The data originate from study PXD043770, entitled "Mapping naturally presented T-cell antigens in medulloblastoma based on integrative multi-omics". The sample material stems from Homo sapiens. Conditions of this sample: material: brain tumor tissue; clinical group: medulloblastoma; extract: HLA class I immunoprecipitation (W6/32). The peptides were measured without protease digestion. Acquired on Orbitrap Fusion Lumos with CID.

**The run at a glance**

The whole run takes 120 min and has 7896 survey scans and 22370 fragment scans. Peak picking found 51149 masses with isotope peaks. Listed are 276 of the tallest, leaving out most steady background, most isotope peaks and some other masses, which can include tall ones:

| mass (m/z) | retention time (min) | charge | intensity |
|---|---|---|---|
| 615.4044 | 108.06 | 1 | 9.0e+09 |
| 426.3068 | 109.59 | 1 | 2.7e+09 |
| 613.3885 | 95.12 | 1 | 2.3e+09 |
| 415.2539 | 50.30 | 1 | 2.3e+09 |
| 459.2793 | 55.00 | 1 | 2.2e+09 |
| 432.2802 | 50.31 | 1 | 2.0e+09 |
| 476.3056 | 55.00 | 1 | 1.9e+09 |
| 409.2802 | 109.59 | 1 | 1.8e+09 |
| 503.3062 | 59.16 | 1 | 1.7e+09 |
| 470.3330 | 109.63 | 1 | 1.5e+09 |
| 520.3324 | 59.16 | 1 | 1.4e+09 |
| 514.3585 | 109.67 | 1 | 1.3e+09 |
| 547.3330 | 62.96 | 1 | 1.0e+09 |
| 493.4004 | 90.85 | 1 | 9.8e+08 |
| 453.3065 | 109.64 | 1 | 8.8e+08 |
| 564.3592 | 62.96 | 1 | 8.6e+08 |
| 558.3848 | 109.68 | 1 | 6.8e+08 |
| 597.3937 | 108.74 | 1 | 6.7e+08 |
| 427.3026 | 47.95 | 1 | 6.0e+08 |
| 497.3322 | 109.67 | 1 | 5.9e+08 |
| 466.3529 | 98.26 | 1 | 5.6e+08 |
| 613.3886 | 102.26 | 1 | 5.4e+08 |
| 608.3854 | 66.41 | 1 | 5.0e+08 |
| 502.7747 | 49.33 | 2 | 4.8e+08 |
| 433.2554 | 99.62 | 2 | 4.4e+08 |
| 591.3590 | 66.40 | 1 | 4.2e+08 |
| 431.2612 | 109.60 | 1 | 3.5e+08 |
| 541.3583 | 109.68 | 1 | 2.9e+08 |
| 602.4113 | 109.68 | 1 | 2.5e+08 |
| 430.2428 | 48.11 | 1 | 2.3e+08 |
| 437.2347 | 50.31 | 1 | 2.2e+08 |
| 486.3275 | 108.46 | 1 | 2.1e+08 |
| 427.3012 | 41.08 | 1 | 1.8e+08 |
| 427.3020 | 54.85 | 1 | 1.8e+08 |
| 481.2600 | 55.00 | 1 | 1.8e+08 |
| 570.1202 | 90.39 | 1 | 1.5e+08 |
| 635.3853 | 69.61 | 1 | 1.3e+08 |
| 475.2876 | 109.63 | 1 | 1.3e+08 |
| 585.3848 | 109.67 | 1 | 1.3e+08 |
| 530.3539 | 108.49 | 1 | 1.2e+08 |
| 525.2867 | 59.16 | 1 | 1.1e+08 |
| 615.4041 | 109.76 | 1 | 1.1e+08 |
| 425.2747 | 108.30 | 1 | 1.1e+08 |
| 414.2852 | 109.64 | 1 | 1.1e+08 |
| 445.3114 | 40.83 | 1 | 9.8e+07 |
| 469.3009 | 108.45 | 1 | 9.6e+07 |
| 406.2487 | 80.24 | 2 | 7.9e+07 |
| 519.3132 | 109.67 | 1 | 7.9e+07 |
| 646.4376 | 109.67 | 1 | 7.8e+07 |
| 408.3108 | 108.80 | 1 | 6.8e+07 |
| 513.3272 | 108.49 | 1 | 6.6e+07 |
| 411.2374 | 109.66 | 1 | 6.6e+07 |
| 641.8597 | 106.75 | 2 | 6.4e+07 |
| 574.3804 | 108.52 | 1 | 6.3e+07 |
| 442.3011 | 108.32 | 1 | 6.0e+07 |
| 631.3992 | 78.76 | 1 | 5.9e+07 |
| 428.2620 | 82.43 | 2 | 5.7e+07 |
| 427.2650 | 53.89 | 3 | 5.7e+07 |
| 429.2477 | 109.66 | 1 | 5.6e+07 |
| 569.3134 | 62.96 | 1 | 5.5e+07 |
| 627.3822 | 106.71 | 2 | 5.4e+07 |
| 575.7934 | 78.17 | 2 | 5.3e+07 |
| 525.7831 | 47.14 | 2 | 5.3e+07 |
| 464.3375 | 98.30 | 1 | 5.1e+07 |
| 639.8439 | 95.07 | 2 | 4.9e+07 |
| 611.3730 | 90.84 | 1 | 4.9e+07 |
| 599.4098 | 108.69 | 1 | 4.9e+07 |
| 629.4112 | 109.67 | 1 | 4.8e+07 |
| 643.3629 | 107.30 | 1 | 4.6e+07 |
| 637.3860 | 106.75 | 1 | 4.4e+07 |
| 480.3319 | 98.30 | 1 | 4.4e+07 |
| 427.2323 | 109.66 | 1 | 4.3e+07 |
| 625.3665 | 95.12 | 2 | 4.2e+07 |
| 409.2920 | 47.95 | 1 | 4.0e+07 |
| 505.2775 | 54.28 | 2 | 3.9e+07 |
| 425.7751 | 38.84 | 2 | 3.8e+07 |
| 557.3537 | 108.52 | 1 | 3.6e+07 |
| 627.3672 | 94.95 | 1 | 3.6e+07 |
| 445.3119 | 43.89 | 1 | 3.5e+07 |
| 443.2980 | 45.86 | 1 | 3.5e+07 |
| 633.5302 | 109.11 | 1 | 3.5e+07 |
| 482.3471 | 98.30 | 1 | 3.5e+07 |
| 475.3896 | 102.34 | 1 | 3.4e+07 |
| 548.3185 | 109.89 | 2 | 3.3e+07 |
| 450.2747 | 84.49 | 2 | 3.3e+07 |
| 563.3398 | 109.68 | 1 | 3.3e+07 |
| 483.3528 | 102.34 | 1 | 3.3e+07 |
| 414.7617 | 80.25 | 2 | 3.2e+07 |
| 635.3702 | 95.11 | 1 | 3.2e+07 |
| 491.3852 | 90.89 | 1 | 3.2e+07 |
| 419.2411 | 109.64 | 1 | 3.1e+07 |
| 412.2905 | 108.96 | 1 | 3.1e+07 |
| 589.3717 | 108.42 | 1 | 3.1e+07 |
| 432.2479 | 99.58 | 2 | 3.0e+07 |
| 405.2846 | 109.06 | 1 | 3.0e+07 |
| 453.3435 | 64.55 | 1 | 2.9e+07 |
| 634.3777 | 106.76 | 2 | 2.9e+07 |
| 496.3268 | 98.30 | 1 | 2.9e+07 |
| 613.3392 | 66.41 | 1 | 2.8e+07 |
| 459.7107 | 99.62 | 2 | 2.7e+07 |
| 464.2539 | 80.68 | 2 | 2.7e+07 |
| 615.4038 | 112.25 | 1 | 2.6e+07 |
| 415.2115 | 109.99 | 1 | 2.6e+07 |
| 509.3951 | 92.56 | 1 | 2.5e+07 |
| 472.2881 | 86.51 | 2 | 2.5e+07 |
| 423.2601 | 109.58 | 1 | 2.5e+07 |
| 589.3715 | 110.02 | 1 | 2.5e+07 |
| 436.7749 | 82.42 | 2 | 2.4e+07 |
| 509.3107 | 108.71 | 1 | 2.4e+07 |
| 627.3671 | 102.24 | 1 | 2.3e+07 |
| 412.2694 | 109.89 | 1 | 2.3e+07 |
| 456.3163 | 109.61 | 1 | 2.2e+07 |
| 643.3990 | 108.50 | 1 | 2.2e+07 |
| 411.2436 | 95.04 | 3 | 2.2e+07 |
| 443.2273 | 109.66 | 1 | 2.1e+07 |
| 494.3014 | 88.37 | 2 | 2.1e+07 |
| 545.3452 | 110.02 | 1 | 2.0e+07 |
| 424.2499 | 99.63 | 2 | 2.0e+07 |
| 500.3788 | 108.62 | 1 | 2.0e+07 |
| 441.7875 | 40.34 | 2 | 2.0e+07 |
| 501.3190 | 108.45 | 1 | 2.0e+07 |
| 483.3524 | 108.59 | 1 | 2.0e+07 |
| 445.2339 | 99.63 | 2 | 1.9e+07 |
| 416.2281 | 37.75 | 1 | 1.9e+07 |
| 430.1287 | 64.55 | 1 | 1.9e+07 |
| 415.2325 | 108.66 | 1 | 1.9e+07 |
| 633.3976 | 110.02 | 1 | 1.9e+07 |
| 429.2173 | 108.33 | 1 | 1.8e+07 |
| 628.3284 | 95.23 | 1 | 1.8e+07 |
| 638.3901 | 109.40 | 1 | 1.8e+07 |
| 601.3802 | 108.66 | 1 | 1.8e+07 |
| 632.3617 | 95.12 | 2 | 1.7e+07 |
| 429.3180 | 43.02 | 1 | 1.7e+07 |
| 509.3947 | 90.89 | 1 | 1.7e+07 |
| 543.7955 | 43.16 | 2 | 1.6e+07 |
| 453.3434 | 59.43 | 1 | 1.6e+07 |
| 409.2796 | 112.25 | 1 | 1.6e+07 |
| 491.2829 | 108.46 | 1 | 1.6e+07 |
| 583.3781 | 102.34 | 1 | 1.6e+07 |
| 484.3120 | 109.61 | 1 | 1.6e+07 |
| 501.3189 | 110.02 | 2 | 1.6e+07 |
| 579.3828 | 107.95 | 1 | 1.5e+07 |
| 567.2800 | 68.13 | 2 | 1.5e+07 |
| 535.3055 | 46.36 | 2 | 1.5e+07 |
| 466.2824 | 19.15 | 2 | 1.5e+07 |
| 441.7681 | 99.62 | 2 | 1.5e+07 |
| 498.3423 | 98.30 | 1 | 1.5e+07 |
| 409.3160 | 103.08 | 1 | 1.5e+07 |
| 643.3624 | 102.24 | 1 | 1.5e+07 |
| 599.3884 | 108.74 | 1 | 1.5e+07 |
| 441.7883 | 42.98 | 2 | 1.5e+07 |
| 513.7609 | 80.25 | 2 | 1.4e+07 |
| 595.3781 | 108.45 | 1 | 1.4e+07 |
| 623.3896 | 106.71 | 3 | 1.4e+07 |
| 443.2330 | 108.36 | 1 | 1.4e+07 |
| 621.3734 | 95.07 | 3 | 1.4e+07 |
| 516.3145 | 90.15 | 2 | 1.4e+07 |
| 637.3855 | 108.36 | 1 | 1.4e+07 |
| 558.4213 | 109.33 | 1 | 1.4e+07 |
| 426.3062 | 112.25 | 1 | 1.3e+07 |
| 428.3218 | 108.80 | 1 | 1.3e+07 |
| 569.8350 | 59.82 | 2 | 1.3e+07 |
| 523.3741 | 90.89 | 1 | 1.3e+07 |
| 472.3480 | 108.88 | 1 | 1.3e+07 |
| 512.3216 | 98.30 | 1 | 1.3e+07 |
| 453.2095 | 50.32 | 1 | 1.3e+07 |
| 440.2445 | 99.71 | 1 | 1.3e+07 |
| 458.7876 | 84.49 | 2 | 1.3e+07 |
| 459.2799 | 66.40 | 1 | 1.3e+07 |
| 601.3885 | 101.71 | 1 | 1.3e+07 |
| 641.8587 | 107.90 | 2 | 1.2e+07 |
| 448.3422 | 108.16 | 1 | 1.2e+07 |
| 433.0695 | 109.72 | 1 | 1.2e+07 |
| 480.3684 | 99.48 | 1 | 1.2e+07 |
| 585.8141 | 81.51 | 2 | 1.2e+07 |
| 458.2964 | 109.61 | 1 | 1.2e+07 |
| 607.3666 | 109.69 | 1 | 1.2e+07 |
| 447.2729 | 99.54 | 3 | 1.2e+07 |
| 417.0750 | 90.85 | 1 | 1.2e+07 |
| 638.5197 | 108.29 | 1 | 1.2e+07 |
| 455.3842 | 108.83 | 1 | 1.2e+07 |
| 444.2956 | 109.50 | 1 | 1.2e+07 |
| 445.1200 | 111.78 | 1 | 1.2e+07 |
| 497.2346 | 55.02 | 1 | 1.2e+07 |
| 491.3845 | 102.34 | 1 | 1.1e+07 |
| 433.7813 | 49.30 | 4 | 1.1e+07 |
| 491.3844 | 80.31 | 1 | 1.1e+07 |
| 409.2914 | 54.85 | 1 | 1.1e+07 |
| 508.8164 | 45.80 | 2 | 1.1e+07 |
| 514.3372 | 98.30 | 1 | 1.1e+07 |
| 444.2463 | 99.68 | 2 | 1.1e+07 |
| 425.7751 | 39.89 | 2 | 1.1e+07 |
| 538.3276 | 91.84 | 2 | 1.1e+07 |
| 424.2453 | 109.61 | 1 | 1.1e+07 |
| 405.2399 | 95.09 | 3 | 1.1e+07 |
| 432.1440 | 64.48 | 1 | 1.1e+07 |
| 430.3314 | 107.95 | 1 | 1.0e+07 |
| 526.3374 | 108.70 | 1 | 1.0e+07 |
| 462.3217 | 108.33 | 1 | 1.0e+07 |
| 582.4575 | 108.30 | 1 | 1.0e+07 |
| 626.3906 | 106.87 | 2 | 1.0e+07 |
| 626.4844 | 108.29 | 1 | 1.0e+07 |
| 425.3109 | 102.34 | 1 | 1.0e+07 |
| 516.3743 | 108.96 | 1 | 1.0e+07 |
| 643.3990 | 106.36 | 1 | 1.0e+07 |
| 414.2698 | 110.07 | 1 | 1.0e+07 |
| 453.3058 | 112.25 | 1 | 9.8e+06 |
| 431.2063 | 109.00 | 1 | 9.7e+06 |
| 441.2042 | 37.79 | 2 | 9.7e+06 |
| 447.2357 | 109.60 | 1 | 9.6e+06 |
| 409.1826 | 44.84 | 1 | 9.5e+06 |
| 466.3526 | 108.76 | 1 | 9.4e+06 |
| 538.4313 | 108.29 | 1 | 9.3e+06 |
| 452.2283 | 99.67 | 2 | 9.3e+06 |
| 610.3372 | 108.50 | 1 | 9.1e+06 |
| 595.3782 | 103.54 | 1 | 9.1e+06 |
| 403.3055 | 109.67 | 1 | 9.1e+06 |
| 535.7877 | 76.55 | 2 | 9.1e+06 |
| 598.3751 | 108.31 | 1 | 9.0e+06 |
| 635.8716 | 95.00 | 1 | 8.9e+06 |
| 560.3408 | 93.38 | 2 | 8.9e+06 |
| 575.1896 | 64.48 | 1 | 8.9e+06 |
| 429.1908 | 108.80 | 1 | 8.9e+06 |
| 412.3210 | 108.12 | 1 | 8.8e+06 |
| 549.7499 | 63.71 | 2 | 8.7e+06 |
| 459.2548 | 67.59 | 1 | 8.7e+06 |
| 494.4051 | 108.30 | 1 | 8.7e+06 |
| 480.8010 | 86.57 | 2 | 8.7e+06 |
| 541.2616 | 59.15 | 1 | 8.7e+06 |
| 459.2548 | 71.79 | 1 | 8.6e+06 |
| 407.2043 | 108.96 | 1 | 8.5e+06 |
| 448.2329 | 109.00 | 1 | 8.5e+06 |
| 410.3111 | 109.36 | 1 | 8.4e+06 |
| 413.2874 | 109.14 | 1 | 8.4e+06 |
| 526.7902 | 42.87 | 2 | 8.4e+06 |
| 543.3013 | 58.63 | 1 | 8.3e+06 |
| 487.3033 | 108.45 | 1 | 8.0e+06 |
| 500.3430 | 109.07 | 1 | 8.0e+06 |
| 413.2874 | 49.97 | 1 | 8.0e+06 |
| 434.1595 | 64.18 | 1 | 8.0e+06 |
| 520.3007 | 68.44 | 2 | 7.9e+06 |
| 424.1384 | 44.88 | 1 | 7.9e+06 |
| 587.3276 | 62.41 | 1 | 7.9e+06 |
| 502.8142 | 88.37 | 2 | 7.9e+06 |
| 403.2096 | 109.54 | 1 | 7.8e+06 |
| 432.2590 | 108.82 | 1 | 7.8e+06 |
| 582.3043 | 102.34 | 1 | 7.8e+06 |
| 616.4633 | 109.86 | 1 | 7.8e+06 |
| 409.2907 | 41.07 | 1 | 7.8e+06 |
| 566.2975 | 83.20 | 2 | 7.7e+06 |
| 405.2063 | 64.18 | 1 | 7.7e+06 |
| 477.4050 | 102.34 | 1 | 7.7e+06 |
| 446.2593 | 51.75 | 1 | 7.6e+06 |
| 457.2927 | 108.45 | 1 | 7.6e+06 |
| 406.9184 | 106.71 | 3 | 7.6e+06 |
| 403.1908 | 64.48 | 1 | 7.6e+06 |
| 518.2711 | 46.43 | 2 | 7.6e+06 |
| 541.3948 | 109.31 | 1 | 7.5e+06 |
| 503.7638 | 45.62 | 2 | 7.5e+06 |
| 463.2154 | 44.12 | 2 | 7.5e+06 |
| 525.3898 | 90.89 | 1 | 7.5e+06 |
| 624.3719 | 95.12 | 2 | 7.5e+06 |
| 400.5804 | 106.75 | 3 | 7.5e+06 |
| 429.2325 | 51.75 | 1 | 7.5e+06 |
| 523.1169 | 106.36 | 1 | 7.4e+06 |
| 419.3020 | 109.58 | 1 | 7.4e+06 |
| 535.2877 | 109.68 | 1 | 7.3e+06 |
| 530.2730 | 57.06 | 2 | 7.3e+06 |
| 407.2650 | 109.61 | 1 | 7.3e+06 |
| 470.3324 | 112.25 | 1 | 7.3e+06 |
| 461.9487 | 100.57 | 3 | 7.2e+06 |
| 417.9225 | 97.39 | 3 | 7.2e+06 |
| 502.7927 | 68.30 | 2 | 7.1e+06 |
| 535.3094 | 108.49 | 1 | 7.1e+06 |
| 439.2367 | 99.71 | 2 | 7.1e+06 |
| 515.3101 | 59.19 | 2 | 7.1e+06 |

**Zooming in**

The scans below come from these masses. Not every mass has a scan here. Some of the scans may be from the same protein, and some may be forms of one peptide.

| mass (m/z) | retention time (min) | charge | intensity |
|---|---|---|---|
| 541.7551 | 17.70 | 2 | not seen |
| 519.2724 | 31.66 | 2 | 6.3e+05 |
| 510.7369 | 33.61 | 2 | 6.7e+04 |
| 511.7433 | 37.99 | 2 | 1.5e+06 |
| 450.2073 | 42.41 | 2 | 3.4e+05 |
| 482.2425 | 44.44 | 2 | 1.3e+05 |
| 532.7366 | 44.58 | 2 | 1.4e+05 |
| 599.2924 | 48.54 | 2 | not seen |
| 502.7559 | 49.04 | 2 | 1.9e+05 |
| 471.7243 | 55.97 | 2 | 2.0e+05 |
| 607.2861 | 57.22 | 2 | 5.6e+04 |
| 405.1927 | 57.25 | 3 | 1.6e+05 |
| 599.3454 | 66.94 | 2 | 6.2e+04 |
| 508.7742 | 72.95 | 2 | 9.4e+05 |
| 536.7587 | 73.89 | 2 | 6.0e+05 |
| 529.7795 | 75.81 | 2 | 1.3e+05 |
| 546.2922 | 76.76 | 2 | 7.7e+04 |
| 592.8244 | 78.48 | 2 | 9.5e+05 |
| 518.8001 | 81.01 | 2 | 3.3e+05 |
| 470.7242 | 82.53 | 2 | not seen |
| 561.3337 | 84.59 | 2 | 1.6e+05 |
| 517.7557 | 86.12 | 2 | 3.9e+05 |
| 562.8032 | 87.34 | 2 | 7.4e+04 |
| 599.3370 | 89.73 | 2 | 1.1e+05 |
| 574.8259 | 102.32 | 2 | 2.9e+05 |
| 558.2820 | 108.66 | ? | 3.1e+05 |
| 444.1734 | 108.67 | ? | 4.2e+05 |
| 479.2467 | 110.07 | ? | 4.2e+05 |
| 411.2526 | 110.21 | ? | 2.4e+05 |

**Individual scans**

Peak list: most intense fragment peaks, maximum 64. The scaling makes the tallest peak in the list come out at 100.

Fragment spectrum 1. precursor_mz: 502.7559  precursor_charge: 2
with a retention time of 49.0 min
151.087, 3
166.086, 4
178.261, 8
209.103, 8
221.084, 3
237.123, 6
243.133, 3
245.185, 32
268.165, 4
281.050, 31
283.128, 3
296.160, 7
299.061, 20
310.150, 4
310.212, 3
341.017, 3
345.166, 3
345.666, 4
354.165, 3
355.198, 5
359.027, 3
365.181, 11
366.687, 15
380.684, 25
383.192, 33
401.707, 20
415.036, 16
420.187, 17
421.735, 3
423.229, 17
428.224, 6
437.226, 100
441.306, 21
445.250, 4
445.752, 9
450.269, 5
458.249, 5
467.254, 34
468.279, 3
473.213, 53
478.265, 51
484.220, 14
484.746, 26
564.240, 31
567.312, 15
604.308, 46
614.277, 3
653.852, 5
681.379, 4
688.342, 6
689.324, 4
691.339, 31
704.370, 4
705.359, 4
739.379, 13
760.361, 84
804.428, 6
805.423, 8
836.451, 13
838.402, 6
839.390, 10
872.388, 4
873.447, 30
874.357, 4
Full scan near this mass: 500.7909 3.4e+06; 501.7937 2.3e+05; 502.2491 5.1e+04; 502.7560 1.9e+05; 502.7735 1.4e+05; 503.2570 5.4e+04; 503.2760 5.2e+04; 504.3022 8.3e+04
Peptide matches:
#1 EALSLAHTY: high
Protein: NBAS subunit of NRZ tethering complex (NBAS, A2RRP1)
Peak identities:
473.213  y4-H2O
604.308  y5
383.192  b4-H2O
691.339  y6
420.187  y3
567.312  b6-H2O
805.423  b8-H2O
296.160  b3-H2O
804.428  y7
310.150  internal-AHT
704.370  b7-H2O
283.128  y2
Probably co-isolated: APEEHPVLL, 2+, precursor 502.77. Ions: y2 245.185, y4 441.306, b5 564.240, b7 760.361, y7 836.451, b8 873.447

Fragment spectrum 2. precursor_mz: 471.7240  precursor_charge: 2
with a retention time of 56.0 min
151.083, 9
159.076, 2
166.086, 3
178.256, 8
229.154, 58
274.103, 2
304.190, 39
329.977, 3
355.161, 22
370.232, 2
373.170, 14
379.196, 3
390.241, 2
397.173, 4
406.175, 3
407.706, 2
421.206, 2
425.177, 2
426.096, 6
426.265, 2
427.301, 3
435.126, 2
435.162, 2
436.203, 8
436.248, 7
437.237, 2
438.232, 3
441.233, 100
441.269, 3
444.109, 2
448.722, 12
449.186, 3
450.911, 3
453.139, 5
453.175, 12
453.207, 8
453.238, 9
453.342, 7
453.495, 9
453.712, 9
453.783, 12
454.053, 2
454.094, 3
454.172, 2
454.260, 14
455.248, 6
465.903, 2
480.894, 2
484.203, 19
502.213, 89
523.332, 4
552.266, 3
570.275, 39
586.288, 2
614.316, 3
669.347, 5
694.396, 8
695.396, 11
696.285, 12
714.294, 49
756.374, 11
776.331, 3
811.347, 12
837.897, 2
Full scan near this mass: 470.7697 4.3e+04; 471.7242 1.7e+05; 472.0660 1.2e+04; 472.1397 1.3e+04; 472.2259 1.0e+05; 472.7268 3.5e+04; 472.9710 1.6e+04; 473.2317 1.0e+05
Peptide matches:
#1 DASVEPDPL: high
Protein: NADH dehydrogenase [ubiquinone] 1 beta subcomplex subunit 7 (NDUFB7, P17568)
Peak identities:
441.233  y4
502.213  b5
229.154  y2
714.294  b7
570.275  y5
355.161  b4-H2O
484.203  b5-H2O
373.170  b4
696.285  b7-H2O
811.347  b8
756.374  y7
669.347  y6
552.266  y5-H2O
274.103  b3
159.076  a2

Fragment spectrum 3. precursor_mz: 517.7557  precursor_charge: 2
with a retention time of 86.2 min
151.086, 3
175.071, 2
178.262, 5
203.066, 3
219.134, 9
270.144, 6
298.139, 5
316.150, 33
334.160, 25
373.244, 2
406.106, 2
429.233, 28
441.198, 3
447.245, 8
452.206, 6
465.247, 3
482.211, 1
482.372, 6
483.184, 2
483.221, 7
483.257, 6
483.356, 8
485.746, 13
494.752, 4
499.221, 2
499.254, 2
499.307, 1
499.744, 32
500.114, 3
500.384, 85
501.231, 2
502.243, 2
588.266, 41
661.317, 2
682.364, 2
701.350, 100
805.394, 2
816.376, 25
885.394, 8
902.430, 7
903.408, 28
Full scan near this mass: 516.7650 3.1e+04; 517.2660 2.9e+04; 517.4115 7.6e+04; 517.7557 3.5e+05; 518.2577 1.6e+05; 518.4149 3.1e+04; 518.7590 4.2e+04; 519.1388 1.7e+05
Peptide matches:
#1 LPDDFIDSL: high
Protein: Neurolysin, mitochondrial (NLN, Q9BYT8)
Peak identities:
701.350  b6
588.266  b5
316.150  y3-H2O
429.233  y4-H2O
903.408  b8
334.160  y3
816.376  b7
219.134  y2
447.245  y4
885.394  b8-H2O
203.066  internal-DS
441.198  b4
175.071  internal-DS-CO

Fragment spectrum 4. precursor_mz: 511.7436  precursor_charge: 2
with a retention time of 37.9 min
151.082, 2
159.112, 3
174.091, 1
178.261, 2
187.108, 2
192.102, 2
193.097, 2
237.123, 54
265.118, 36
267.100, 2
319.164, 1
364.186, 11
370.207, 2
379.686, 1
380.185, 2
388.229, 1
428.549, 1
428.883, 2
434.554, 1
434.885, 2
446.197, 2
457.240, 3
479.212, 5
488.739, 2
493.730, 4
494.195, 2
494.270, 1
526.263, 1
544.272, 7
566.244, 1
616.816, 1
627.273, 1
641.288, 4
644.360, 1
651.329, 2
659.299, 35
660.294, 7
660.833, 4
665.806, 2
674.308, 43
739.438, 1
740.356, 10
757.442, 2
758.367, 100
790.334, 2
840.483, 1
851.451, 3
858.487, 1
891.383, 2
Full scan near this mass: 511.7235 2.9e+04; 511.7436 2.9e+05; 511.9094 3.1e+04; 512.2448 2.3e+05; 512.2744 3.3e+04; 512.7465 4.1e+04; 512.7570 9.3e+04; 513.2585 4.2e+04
Peptide matches:
#1 TYVDSSHTI: high
Protein: Versican core protein (VCAN, P13611)
Peak identities:
758.367  y7
237.123  a2
265.118  b2
659.299  y6
364.186  b3
740.356  y7-H2O
544.272  y5
479.212  b4
641.288  y6-H2O
457.240  y4
446.197  b8^2
891.383  b8
370.207  y3
790.334  b7
566.244  b5
526.263  y5-H2O
379.686  y7^2
Probably co-isolated: TATKIEITM(+15.99), 2+, precursor 512.27. Ions: y2 267.100, y3 380.185, b6 644.360, b7 757.442, y7 851.451, b8 858.487

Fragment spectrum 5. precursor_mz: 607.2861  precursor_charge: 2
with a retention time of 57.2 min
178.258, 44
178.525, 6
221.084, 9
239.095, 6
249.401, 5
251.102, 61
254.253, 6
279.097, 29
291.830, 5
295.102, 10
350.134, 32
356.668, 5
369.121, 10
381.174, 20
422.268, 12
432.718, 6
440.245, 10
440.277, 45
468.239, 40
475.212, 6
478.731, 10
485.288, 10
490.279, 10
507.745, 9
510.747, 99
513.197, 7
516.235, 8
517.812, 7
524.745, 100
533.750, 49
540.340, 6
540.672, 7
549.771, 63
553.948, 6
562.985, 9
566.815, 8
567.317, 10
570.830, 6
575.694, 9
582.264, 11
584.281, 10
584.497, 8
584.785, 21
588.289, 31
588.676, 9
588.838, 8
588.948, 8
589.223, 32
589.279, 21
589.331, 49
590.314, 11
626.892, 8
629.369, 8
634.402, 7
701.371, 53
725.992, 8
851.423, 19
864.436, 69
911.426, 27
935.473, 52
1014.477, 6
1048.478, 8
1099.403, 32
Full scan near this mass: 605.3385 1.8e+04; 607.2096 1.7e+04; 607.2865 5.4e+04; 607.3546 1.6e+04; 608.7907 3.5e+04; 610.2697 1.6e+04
Peptide matches:
#1 DYAYLREHF: high
Protein: E3 ubiquitin-protein ligase ZNF598 (ZNF598, Q86UK7)
Peak identities:
524.745  b8^2
864.436  y6
549.771  y8^2
251.102  a2
701.371  y5
935.473  y7
468.239  y7^2
350.134  b3
588.289  y4
279.097  b2
911.426  b7
1048.478  b8
516.235  b8-NH3^2
513.197  b4
432.718  y6^2

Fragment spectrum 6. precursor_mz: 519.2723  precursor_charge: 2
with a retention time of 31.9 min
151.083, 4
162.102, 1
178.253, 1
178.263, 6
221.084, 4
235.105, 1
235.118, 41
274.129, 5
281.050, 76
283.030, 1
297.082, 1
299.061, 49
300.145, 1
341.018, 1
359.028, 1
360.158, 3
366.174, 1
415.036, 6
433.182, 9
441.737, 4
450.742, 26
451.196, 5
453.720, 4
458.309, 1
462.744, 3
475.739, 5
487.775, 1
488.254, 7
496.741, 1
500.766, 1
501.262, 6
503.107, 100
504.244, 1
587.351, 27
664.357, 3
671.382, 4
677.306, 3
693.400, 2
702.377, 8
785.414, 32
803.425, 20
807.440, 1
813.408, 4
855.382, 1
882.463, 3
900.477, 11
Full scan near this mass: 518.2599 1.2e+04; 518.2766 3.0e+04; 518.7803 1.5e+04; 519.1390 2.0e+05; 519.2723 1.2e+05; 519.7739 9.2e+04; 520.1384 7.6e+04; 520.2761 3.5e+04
Peptide matches:
#1 HPTDERVAL: high
Protein: Kynureninase (KYNU, Q16719)
Peak identities:
235.118  b2
785.414  y7-H2O
587.351  y5
450.742  y8^2
803.425  y7
900.477  y8
433.182  b4-H2O
702.377  y6
451.196  b4
453.720  b8^2
441.737  y8-H2O^2
360.158  b6-NH3^2
882.463  y8-H2O
458.309  y4

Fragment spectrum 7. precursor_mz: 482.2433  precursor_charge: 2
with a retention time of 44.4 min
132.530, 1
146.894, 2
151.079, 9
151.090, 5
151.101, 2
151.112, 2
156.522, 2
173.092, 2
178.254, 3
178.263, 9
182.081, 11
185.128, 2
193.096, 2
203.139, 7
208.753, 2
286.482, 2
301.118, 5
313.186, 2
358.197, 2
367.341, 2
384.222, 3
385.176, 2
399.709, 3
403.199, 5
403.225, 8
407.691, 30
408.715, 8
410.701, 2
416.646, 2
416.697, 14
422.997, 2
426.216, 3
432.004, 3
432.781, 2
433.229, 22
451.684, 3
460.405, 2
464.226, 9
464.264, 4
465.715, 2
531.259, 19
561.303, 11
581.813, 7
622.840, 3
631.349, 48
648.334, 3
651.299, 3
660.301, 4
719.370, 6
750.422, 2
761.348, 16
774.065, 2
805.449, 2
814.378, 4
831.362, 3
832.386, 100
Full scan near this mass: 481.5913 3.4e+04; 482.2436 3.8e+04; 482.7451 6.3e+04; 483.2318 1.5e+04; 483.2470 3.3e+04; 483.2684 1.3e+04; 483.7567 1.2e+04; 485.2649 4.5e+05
Peptide matches:
#1 LAQAM(+15.99)ETAL: high
Protein: E3 ubiquitin-protein ligase Praja-2 (PJA2, O43164) (or a close relative)
Peak identities:
832.386  b8
433.229  y4
531.259  b5
761.348  b7
203.139  y2
814.378  b8-H2O
660.301  b6
384.222  b4
651.299  y6
313.186  b3
185.128  b2
173.092  internal-TA

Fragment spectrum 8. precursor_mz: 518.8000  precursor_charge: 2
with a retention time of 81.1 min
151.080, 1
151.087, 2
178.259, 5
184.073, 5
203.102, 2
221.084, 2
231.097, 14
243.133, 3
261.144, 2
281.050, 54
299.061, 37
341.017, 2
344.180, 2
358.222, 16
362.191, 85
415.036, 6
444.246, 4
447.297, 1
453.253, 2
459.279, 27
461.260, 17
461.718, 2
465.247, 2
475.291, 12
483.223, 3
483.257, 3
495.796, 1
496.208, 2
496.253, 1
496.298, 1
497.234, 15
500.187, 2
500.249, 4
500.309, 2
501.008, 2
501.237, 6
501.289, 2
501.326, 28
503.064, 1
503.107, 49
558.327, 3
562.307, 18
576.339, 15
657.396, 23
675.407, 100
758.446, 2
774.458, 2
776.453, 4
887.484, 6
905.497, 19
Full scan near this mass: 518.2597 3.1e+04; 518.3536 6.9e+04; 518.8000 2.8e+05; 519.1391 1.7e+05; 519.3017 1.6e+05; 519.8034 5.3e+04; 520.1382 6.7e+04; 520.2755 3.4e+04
Peptide matches:
#1 VYVLTVTEI: low
#2 VYVLTVTEL: low
I/L variants: identical fragment masses.
Protein: Diphosphoinositol polyphosphate phosphohydrolase 2 (NUDT4, Q9NZJ9) (or a close relative)
Peak identities, taking the likeliest candidate:
675.407  b6
362.191  y3
657.396  b6-H2O
905.497  b8
562.307  y5
461.260  y4
576.339  b5
231.097  internal-TE
475.291  b4
887.484  b8-H2O
776.453  b7
558.327  b5-H2O
243.133  y2-H2O
261.144  y2
203.102  internal-TE-CO
758.446  b7-H2O
344.180  y3-H2O
774.458  y7
447.297  a4

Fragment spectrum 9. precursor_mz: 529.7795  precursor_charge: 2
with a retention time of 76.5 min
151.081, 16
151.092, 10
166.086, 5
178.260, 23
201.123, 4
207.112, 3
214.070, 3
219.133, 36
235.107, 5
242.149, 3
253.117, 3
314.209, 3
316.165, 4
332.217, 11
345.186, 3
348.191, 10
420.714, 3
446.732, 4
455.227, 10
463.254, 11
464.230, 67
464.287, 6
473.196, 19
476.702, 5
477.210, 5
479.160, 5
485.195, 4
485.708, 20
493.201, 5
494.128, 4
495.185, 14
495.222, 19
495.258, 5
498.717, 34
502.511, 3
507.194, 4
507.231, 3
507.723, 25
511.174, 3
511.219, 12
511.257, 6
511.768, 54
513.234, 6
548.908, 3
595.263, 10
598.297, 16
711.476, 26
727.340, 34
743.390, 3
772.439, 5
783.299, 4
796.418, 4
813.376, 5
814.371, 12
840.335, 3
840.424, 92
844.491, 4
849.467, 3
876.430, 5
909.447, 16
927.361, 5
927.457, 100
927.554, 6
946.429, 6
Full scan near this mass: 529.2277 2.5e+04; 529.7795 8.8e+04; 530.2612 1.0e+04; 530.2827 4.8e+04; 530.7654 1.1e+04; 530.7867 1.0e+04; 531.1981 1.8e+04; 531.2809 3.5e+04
Peptide matches:
#1 FPAGGPAELSL: high
Protein: Src-like-adapter 2 (SLA2, Q9H6Q3)
Peak identities:
927.457  b10
840.424  b9
219.133  y2
727.340  b8
598.297  b7
909.447  b10-H2O
332.217  y3
201.123  y2-H2O
796.418  y9-H2O
316.165  b3
743.390  y8
314.209  y3-H2O

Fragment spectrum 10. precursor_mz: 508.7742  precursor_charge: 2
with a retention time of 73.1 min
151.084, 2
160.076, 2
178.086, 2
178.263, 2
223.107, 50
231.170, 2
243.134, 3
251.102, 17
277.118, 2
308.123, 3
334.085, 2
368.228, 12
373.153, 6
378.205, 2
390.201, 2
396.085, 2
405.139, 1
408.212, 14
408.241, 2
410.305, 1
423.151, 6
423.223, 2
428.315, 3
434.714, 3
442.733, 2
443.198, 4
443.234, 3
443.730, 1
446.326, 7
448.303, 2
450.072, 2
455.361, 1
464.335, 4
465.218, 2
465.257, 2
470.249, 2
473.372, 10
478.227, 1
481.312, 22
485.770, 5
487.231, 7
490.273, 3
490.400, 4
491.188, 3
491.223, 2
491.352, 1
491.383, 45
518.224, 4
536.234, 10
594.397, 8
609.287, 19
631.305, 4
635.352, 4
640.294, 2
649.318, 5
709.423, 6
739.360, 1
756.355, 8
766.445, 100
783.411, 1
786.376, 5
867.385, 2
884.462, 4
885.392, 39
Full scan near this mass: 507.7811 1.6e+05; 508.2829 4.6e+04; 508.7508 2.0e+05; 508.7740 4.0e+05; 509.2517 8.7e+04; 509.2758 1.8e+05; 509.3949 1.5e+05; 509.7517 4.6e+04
Peptide matches:
#1 SYGDILHVI: high
Protein: Disks large homolog 3 (DLG3, Q92796)
Peak identities:
766.445  y7
223.107  a2
481.312  y4
251.102  b2
368.228  y3
536.234  b5
594.397  y5
709.423  y6
423.151  b4
649.318  b6
786.376  b7
518.224  b5-H2O
631.305  b6-H2O
308.123  b3
231.170  y2
465.257  y8^2
405.139  b4-H2O
Probably co-isolated: IPPDGEFEL, 2+, precursor 508.75. Ions: y3 408.212, b4 423.223, b6 609.287, b7 756.355, b8 885.392

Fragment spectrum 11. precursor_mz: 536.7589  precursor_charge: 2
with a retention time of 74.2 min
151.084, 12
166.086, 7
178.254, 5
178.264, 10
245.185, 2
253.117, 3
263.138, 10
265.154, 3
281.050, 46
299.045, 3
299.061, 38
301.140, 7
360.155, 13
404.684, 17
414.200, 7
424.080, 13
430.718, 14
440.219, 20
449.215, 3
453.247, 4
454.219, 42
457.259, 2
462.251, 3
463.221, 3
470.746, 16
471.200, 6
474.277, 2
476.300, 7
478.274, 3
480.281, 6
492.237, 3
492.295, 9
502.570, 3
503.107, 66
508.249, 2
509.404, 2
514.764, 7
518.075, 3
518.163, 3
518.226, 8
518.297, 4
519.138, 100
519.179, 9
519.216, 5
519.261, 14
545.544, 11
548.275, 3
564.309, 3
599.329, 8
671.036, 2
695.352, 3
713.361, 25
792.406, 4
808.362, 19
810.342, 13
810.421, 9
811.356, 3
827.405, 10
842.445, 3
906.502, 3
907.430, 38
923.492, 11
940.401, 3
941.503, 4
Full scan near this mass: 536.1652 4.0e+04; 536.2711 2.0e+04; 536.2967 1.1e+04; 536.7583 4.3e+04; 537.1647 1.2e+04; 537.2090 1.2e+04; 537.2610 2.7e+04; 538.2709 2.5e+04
Peptide matches:
#1 DPFPDHVVF: fairly high
Protein: Serine-protein kinase ATM (ATM, Q13315)
Peak identities:
454.219  b8^2
907.430  b8
713.361  y6
808.362  b7
404.684  b7^2
430.718  y7^2
360.155  b3
166.086  y1
695.352  y6-H2O
449.215  internal-PDHV
265.154  y2

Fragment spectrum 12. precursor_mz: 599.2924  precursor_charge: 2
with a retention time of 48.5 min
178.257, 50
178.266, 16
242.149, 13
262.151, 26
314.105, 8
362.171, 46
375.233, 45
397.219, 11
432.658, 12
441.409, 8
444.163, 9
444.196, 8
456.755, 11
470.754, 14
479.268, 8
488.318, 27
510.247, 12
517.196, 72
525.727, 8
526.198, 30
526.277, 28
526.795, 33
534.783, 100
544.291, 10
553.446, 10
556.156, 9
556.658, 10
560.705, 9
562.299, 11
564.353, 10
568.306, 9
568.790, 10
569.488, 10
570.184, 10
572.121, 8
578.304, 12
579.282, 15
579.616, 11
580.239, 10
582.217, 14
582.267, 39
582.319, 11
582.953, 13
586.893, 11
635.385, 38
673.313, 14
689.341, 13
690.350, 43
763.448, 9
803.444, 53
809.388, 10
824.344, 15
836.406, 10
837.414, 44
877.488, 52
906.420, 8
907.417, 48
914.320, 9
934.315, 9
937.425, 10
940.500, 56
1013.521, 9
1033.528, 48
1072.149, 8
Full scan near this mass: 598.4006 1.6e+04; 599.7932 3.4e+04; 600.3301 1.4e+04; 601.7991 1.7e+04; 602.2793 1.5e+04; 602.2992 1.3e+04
Peptide matches:
#1 KYPHYFPVM(+15.99): fairly high
Protein: Neurolysin, mitochondrial (NLN, Q9BYT8)
Peak identities:
362.171  y3
526.277  b4
689.341  b5
836.406  b6
906.420  y7

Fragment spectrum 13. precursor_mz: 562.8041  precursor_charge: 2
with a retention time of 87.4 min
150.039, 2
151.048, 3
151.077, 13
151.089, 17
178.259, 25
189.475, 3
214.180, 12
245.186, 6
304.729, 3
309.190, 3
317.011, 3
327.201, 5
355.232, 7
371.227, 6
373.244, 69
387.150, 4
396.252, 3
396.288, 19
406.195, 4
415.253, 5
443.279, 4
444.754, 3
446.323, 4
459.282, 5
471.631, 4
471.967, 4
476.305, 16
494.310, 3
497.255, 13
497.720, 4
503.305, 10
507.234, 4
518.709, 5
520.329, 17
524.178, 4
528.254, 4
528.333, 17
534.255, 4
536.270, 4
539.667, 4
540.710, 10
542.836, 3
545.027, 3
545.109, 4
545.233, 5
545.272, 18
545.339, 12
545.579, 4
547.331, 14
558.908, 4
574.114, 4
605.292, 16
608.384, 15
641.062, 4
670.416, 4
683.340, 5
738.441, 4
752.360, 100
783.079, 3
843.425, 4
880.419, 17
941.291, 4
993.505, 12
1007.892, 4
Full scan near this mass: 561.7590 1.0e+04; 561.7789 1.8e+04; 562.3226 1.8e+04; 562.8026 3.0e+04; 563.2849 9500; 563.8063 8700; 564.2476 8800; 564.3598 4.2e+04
Peptide matches:
#1 LYEQAFQLL: high
Protein: Tumor necrosis factor receptor type 1-associated DEATH domain protein (TRADD, Q15628)
Peak identities:
752.360  b6
373.244  y3
880.419  b7
605.292  b5
993.505  b8
355.232  y3-H2O
245.186  y2
406.195  b3
534.255  b4

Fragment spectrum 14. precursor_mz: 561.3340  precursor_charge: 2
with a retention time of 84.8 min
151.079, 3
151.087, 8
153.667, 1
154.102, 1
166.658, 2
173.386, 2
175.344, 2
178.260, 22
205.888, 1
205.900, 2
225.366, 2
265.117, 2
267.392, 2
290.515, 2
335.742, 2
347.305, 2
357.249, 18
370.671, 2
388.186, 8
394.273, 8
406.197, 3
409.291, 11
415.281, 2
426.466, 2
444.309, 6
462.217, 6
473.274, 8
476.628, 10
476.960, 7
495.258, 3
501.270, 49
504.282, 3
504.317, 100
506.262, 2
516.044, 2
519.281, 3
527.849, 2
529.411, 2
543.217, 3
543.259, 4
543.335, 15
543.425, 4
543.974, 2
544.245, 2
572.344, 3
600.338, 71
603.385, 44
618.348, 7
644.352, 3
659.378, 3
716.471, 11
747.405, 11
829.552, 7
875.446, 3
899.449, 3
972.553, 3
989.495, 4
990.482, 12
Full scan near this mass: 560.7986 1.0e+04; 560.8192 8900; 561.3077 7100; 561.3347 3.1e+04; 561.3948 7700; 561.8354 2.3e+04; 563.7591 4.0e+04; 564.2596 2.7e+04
Peptide matches:
#1 EYLIVFPKL: high
Protein: E3 ubiquitin-protein ligase MARCHF5 (MARCHF5, Q9NX47)
Peak identities:
504.317  y4
600.338  b5-H2O
501.270  b4-H2O
603.385  y5
357.249  y3
747.405  b6-H2O
716.471  y6
388.186  b3-H2O
829.552  y7
618.348  b5
519.281  b4
406.197  b3
972.553  b8-H2O
415.281  y7^2
265.117  a2
Probably co-isolated: LVGLFEDTNL, 2+, precursor 560.80. Ions: y4 462.217, b6 659.378, b8 875.446, b9 989.495

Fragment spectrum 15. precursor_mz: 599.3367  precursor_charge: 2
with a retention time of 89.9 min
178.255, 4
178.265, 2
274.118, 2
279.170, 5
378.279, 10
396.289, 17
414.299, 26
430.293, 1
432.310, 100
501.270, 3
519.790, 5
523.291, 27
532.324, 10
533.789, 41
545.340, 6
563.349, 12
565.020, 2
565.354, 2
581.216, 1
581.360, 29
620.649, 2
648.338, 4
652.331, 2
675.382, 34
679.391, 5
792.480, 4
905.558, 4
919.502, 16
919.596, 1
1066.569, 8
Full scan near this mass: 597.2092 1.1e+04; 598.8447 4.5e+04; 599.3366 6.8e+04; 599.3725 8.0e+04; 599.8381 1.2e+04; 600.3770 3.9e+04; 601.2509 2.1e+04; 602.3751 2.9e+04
Peptide matches:
#1 RYILEPFFI: high
Protein: Cystine/glutamate transporter (SLC7A11, Q9UPY5)
Peak identities:
533.789  b8^2
675.382  b5
523.291  y4
919.502  b7
1066.569  b8
279.170  y2
652.331  y5
Probably co-isolated: QYILFPLRF, 2+, precursor 598.85. Ions: y4 532.324, y5 679.391, y6 792.480, y7 905.558

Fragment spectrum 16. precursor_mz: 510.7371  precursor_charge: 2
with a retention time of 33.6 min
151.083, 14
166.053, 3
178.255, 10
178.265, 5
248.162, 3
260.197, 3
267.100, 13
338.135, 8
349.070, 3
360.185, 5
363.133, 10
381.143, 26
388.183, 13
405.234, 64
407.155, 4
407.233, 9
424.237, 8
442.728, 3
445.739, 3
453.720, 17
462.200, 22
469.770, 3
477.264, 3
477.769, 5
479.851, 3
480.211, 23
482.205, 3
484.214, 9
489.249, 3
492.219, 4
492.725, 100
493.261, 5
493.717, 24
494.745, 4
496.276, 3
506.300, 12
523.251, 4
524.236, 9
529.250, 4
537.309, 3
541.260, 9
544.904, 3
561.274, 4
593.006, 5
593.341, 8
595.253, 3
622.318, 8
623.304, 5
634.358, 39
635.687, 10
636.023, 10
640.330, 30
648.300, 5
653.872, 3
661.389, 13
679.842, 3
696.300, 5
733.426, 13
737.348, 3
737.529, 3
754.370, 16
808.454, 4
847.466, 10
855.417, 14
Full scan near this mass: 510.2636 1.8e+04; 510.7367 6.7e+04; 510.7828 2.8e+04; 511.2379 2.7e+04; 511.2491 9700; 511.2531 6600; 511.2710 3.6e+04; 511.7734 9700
Peptide matches:
#1 QPESVVNTM(+15.99): high
Protein: Glutamine--fructose-6-phosphate aminotransferase [isomerizing] 1 (GFPT1, Q06210)
Peak identities:
640.330  b6
381.143  y3
480.211  y4
462.200  y4-H2O
754.370  b7
855.417  b8
267.100  y2
363.133  y3-H2O
541.260  b5
524.236  b5-NH3
338.135  b3-NH3
622.318  b6-H2O
623.304  b6-NH3
648.300  y6-H2O
523.251  b5-H2O
561.274  y5-H2O
737.348  b7-NH3
166.053  y1

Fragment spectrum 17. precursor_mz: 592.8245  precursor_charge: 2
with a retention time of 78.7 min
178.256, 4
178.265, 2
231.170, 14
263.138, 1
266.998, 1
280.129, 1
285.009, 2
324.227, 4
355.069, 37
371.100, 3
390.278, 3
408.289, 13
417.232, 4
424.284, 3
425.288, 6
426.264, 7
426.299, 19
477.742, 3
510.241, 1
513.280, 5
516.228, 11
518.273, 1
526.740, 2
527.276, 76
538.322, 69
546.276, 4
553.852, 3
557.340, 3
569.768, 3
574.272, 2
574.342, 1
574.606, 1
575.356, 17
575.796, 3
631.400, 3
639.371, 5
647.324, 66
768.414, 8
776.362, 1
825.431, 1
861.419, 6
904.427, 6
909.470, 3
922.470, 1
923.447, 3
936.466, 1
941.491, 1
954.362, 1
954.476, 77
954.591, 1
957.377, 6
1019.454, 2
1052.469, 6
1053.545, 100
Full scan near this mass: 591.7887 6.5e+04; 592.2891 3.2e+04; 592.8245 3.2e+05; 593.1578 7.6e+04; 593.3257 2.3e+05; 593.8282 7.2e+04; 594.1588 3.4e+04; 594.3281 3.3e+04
Peptide matches:
#1 LPIDVTEGEVI: high
Protein: Polypyrimidine tract-binding protein 1 (PTBP1, P26599)
Peak identities:
1053.545  b10
954.476  b9
538.322  b5
647.324  y6
231.170  y2
768.414  b7
861.419  y8
639.371  b6
417.232  y4
546.276  y5
324.227  b3
936.466  b9-H2O
825.431  b8

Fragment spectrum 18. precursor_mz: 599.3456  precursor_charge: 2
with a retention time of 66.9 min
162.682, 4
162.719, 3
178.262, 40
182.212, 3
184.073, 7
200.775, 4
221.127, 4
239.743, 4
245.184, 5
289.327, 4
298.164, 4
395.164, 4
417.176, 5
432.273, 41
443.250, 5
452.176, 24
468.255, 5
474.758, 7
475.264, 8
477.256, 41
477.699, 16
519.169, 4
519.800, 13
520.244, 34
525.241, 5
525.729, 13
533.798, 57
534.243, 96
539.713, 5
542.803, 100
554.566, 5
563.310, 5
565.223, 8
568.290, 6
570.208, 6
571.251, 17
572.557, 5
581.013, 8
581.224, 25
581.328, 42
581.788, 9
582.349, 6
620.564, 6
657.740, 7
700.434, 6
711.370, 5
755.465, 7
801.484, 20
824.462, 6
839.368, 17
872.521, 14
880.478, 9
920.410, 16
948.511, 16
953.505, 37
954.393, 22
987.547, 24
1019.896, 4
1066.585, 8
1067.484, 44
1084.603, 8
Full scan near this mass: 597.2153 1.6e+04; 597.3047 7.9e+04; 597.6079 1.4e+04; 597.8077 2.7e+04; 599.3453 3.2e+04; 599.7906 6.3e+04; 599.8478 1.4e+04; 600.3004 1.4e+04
Peptide matches:
#1 IPDATGRLEIL: high
Protein: Transitional endoplasmic reticulum ATPase (VCP, P55072)
Peak identities:
542.803  y10^2
533.798  b10^2
477.256  b9^2
953.505  b9
987.547  y9
801.484  y7
872.521  y8
1066.585  b10
1084.603  y10
700.434  y6
824.462  b8
468.255  b9-H2O^2
245.184  y2

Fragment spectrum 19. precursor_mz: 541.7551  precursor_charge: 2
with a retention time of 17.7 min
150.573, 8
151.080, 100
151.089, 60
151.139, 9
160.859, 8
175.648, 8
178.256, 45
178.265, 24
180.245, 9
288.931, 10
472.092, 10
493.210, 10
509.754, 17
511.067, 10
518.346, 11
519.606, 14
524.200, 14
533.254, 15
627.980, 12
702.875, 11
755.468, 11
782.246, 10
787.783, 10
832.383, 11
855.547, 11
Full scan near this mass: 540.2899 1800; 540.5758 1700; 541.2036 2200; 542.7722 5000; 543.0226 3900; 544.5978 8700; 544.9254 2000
Peptide matches: no confident match

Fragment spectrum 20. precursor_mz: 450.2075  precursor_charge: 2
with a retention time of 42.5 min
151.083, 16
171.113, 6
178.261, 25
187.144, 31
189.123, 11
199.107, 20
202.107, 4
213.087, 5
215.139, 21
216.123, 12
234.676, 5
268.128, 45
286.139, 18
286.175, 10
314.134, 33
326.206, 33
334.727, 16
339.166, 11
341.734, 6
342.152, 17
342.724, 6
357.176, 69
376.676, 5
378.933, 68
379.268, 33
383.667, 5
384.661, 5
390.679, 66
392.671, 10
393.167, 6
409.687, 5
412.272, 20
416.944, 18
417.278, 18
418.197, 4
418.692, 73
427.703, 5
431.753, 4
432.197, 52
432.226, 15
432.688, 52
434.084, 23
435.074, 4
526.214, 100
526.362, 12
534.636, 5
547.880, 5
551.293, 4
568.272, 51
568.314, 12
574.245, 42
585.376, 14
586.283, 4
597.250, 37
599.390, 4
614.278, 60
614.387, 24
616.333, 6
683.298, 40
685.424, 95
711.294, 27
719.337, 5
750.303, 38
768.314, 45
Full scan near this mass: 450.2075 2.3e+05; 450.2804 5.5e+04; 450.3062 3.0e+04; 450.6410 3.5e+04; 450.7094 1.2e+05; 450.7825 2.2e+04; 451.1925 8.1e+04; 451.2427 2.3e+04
Peptide matches:
#1 TPDPDANGL: high
Protein: Versican core protein (VCAN, P13611)
Peak identities:
526.214  b5
357.176  y4-NH3
568.272  y6-H2O
768.314  b8
683.298  y7-H2O
750.303  b8-H2O
597.250  b6
314.134  b3
711.294  b7
199.107  b2
286.139  a3
189.123  y2
171.113  a2
586.283  y6

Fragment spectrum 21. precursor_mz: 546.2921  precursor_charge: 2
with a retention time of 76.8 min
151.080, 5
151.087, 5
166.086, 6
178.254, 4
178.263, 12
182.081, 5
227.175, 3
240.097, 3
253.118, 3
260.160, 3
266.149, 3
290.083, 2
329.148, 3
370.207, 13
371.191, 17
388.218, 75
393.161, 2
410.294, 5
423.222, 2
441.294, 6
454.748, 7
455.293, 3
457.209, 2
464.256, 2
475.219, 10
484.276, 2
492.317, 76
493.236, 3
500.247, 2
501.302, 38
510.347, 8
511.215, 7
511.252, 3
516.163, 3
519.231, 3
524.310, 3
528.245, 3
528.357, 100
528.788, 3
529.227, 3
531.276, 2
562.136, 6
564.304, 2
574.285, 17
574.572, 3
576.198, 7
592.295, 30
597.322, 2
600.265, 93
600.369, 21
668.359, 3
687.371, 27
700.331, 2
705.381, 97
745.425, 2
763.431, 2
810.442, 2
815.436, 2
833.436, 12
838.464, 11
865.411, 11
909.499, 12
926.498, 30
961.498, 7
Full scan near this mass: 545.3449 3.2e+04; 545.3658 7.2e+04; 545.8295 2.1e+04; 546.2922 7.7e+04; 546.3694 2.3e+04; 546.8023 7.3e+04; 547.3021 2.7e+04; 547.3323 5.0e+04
Peptide matches:
#1 ILPPAPSSYF: fairly high
Protein: Nuclear factor 1 B-type (NFIB, O00712)
Peak identities:
600.265  y5
492.317  b5
926.498  b9
865.411  y8
166.086  y1
227.175  b2
266.149  internal-PPA
329.148  y2
763.431  b8
745.425  b8-H2O
Probably co-isolated: EYSIVIQQL, 2+, precursor 546.80. Ions: y2 260.160, y3 388.218, y4 501.302, b5 592.295, y5 600.369, b6 705.381, b7 833.436, b8 961.498

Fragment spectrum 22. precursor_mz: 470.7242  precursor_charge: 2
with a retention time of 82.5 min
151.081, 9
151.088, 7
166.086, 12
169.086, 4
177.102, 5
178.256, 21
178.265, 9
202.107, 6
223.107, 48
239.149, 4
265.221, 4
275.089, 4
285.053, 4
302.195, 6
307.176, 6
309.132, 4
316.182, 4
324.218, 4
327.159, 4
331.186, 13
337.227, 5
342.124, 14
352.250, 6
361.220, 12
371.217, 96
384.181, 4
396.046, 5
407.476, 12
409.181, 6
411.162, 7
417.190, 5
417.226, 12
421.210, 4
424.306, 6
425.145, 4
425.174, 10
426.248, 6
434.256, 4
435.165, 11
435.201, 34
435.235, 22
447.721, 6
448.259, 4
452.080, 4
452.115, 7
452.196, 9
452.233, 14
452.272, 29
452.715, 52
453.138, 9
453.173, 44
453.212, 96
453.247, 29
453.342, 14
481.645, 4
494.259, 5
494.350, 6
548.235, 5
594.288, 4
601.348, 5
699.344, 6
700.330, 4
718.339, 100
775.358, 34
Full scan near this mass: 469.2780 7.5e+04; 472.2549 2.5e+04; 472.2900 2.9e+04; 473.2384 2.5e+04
Peptide matches:
#1 DPFSTGIGF: fairly high
Protein: Cystine/glutamate transporter (SLC7A11, Q9UPY5)
Peak identities:
718.339  b7
223.107  y2
775.358  b8
166.086  y1
494.259  y5
548.235  b5
700.330  b7-H2O

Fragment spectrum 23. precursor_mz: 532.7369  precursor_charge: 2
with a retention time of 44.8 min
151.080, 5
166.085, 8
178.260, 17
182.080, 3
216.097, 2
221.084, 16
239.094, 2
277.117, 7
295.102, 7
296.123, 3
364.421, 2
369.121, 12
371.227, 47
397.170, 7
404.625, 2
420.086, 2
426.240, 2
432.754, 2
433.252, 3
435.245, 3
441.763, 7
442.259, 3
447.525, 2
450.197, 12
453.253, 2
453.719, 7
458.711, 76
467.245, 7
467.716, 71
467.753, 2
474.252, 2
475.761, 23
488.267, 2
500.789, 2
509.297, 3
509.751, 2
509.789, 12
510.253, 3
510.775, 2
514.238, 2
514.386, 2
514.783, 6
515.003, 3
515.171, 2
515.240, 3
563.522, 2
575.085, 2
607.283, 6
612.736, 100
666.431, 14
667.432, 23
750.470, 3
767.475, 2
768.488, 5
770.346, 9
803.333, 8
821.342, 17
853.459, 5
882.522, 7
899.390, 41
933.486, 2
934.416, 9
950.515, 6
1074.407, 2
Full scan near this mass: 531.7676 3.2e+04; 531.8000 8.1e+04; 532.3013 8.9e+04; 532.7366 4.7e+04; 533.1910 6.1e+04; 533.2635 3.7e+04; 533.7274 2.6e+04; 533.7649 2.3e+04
Peptide matches:
#1 HPATAEYEF: fairly high
Protein: Heat shock protein beta-2 (HSPB2, Q16082)
Peak identities:
899.390  b8
450.197  b8^2
770.346  b7
166.085  y1
277.117  y2-H2O
607.283  b6

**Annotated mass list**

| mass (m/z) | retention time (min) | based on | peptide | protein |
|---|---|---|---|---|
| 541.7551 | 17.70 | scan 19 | not assigned | - |
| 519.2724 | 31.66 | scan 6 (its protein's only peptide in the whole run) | HPTDERVAL | KYNU (rests on one peptide) |
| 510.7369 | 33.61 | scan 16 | QPESVVNTM(+15.99) | GFPT1 |
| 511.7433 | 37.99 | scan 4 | TYVDSSHTI | VCAN |
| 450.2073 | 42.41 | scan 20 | TPDPDANGL | VCAN |
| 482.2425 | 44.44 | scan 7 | LAQAM(+15.99)ETAL | PJA2 (or a close relative) |
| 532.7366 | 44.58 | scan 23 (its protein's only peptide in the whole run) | HPATAEYEF | HSPB2 (rests on one peptide) |
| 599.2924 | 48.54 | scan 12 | KYPHYFPVM(+15.99) | NLN |
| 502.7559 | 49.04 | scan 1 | EALSLAHTY | NBAS |
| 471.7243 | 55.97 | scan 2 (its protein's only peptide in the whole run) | DASVEPDPL | NDUFB7 (rests on one peptide) |
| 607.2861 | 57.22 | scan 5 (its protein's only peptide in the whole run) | DYAYLREHF | ZNF598 (rests on one peptide) |
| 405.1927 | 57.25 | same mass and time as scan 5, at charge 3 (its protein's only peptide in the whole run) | DYAYLREHF | ZNF598 (rests on one peptide) |
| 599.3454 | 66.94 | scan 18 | IPDATGRLEIL | VCP |
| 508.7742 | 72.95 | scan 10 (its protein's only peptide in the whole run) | SYGDILHVI | DLG3 (rests on one peptide) |
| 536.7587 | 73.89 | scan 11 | DPFPDHVVF | ATM |
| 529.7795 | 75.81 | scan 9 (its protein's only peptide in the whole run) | FPAGGPAELSL | SLA2 (rests on one peptide) |
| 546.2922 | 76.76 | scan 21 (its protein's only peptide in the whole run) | ILPPAPSSYF | NFIB (rests on one peptide) |
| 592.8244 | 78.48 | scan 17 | LPIDVTEGEVI | PTBP1 |
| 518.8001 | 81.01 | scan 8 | VYVLTVTEI (I or L uncertain) | NUDT4 (or a close relative) |
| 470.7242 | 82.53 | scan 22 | DPFSTGIGF | SLC7A11 |
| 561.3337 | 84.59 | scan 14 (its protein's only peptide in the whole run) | EYLIVFPKL | MARCHF5 (rests on one peptide) |
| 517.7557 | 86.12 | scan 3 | LPDDFIDSL | NLN |
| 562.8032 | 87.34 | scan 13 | LYEQAFQLL | TRADD |
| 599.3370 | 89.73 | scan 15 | RYILEPFFI | SLC7A11 |
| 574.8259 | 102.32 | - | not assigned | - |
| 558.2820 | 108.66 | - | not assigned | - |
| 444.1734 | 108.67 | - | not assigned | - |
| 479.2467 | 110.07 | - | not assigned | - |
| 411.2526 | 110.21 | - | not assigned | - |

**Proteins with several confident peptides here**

- Scans 3 and 12: 2 peptides of Neurolysin, mitochondrial (NLN, Q9BYT8). These scans cover residues 223-231 and 244-252 of its 704 residues.
- Scans 4 and 20: 2 peptides of Versican core protein (VCAN, P13611). These scans cover residues 965-973 and 2182-2190 of its 3396 residues.
- Scans 15 and 22: 2 peptides of Cystine/glutamate transporter (SLC7A11, Q9UPY5). These scans cover residues 148-156 and 446-454 of its 501 residues.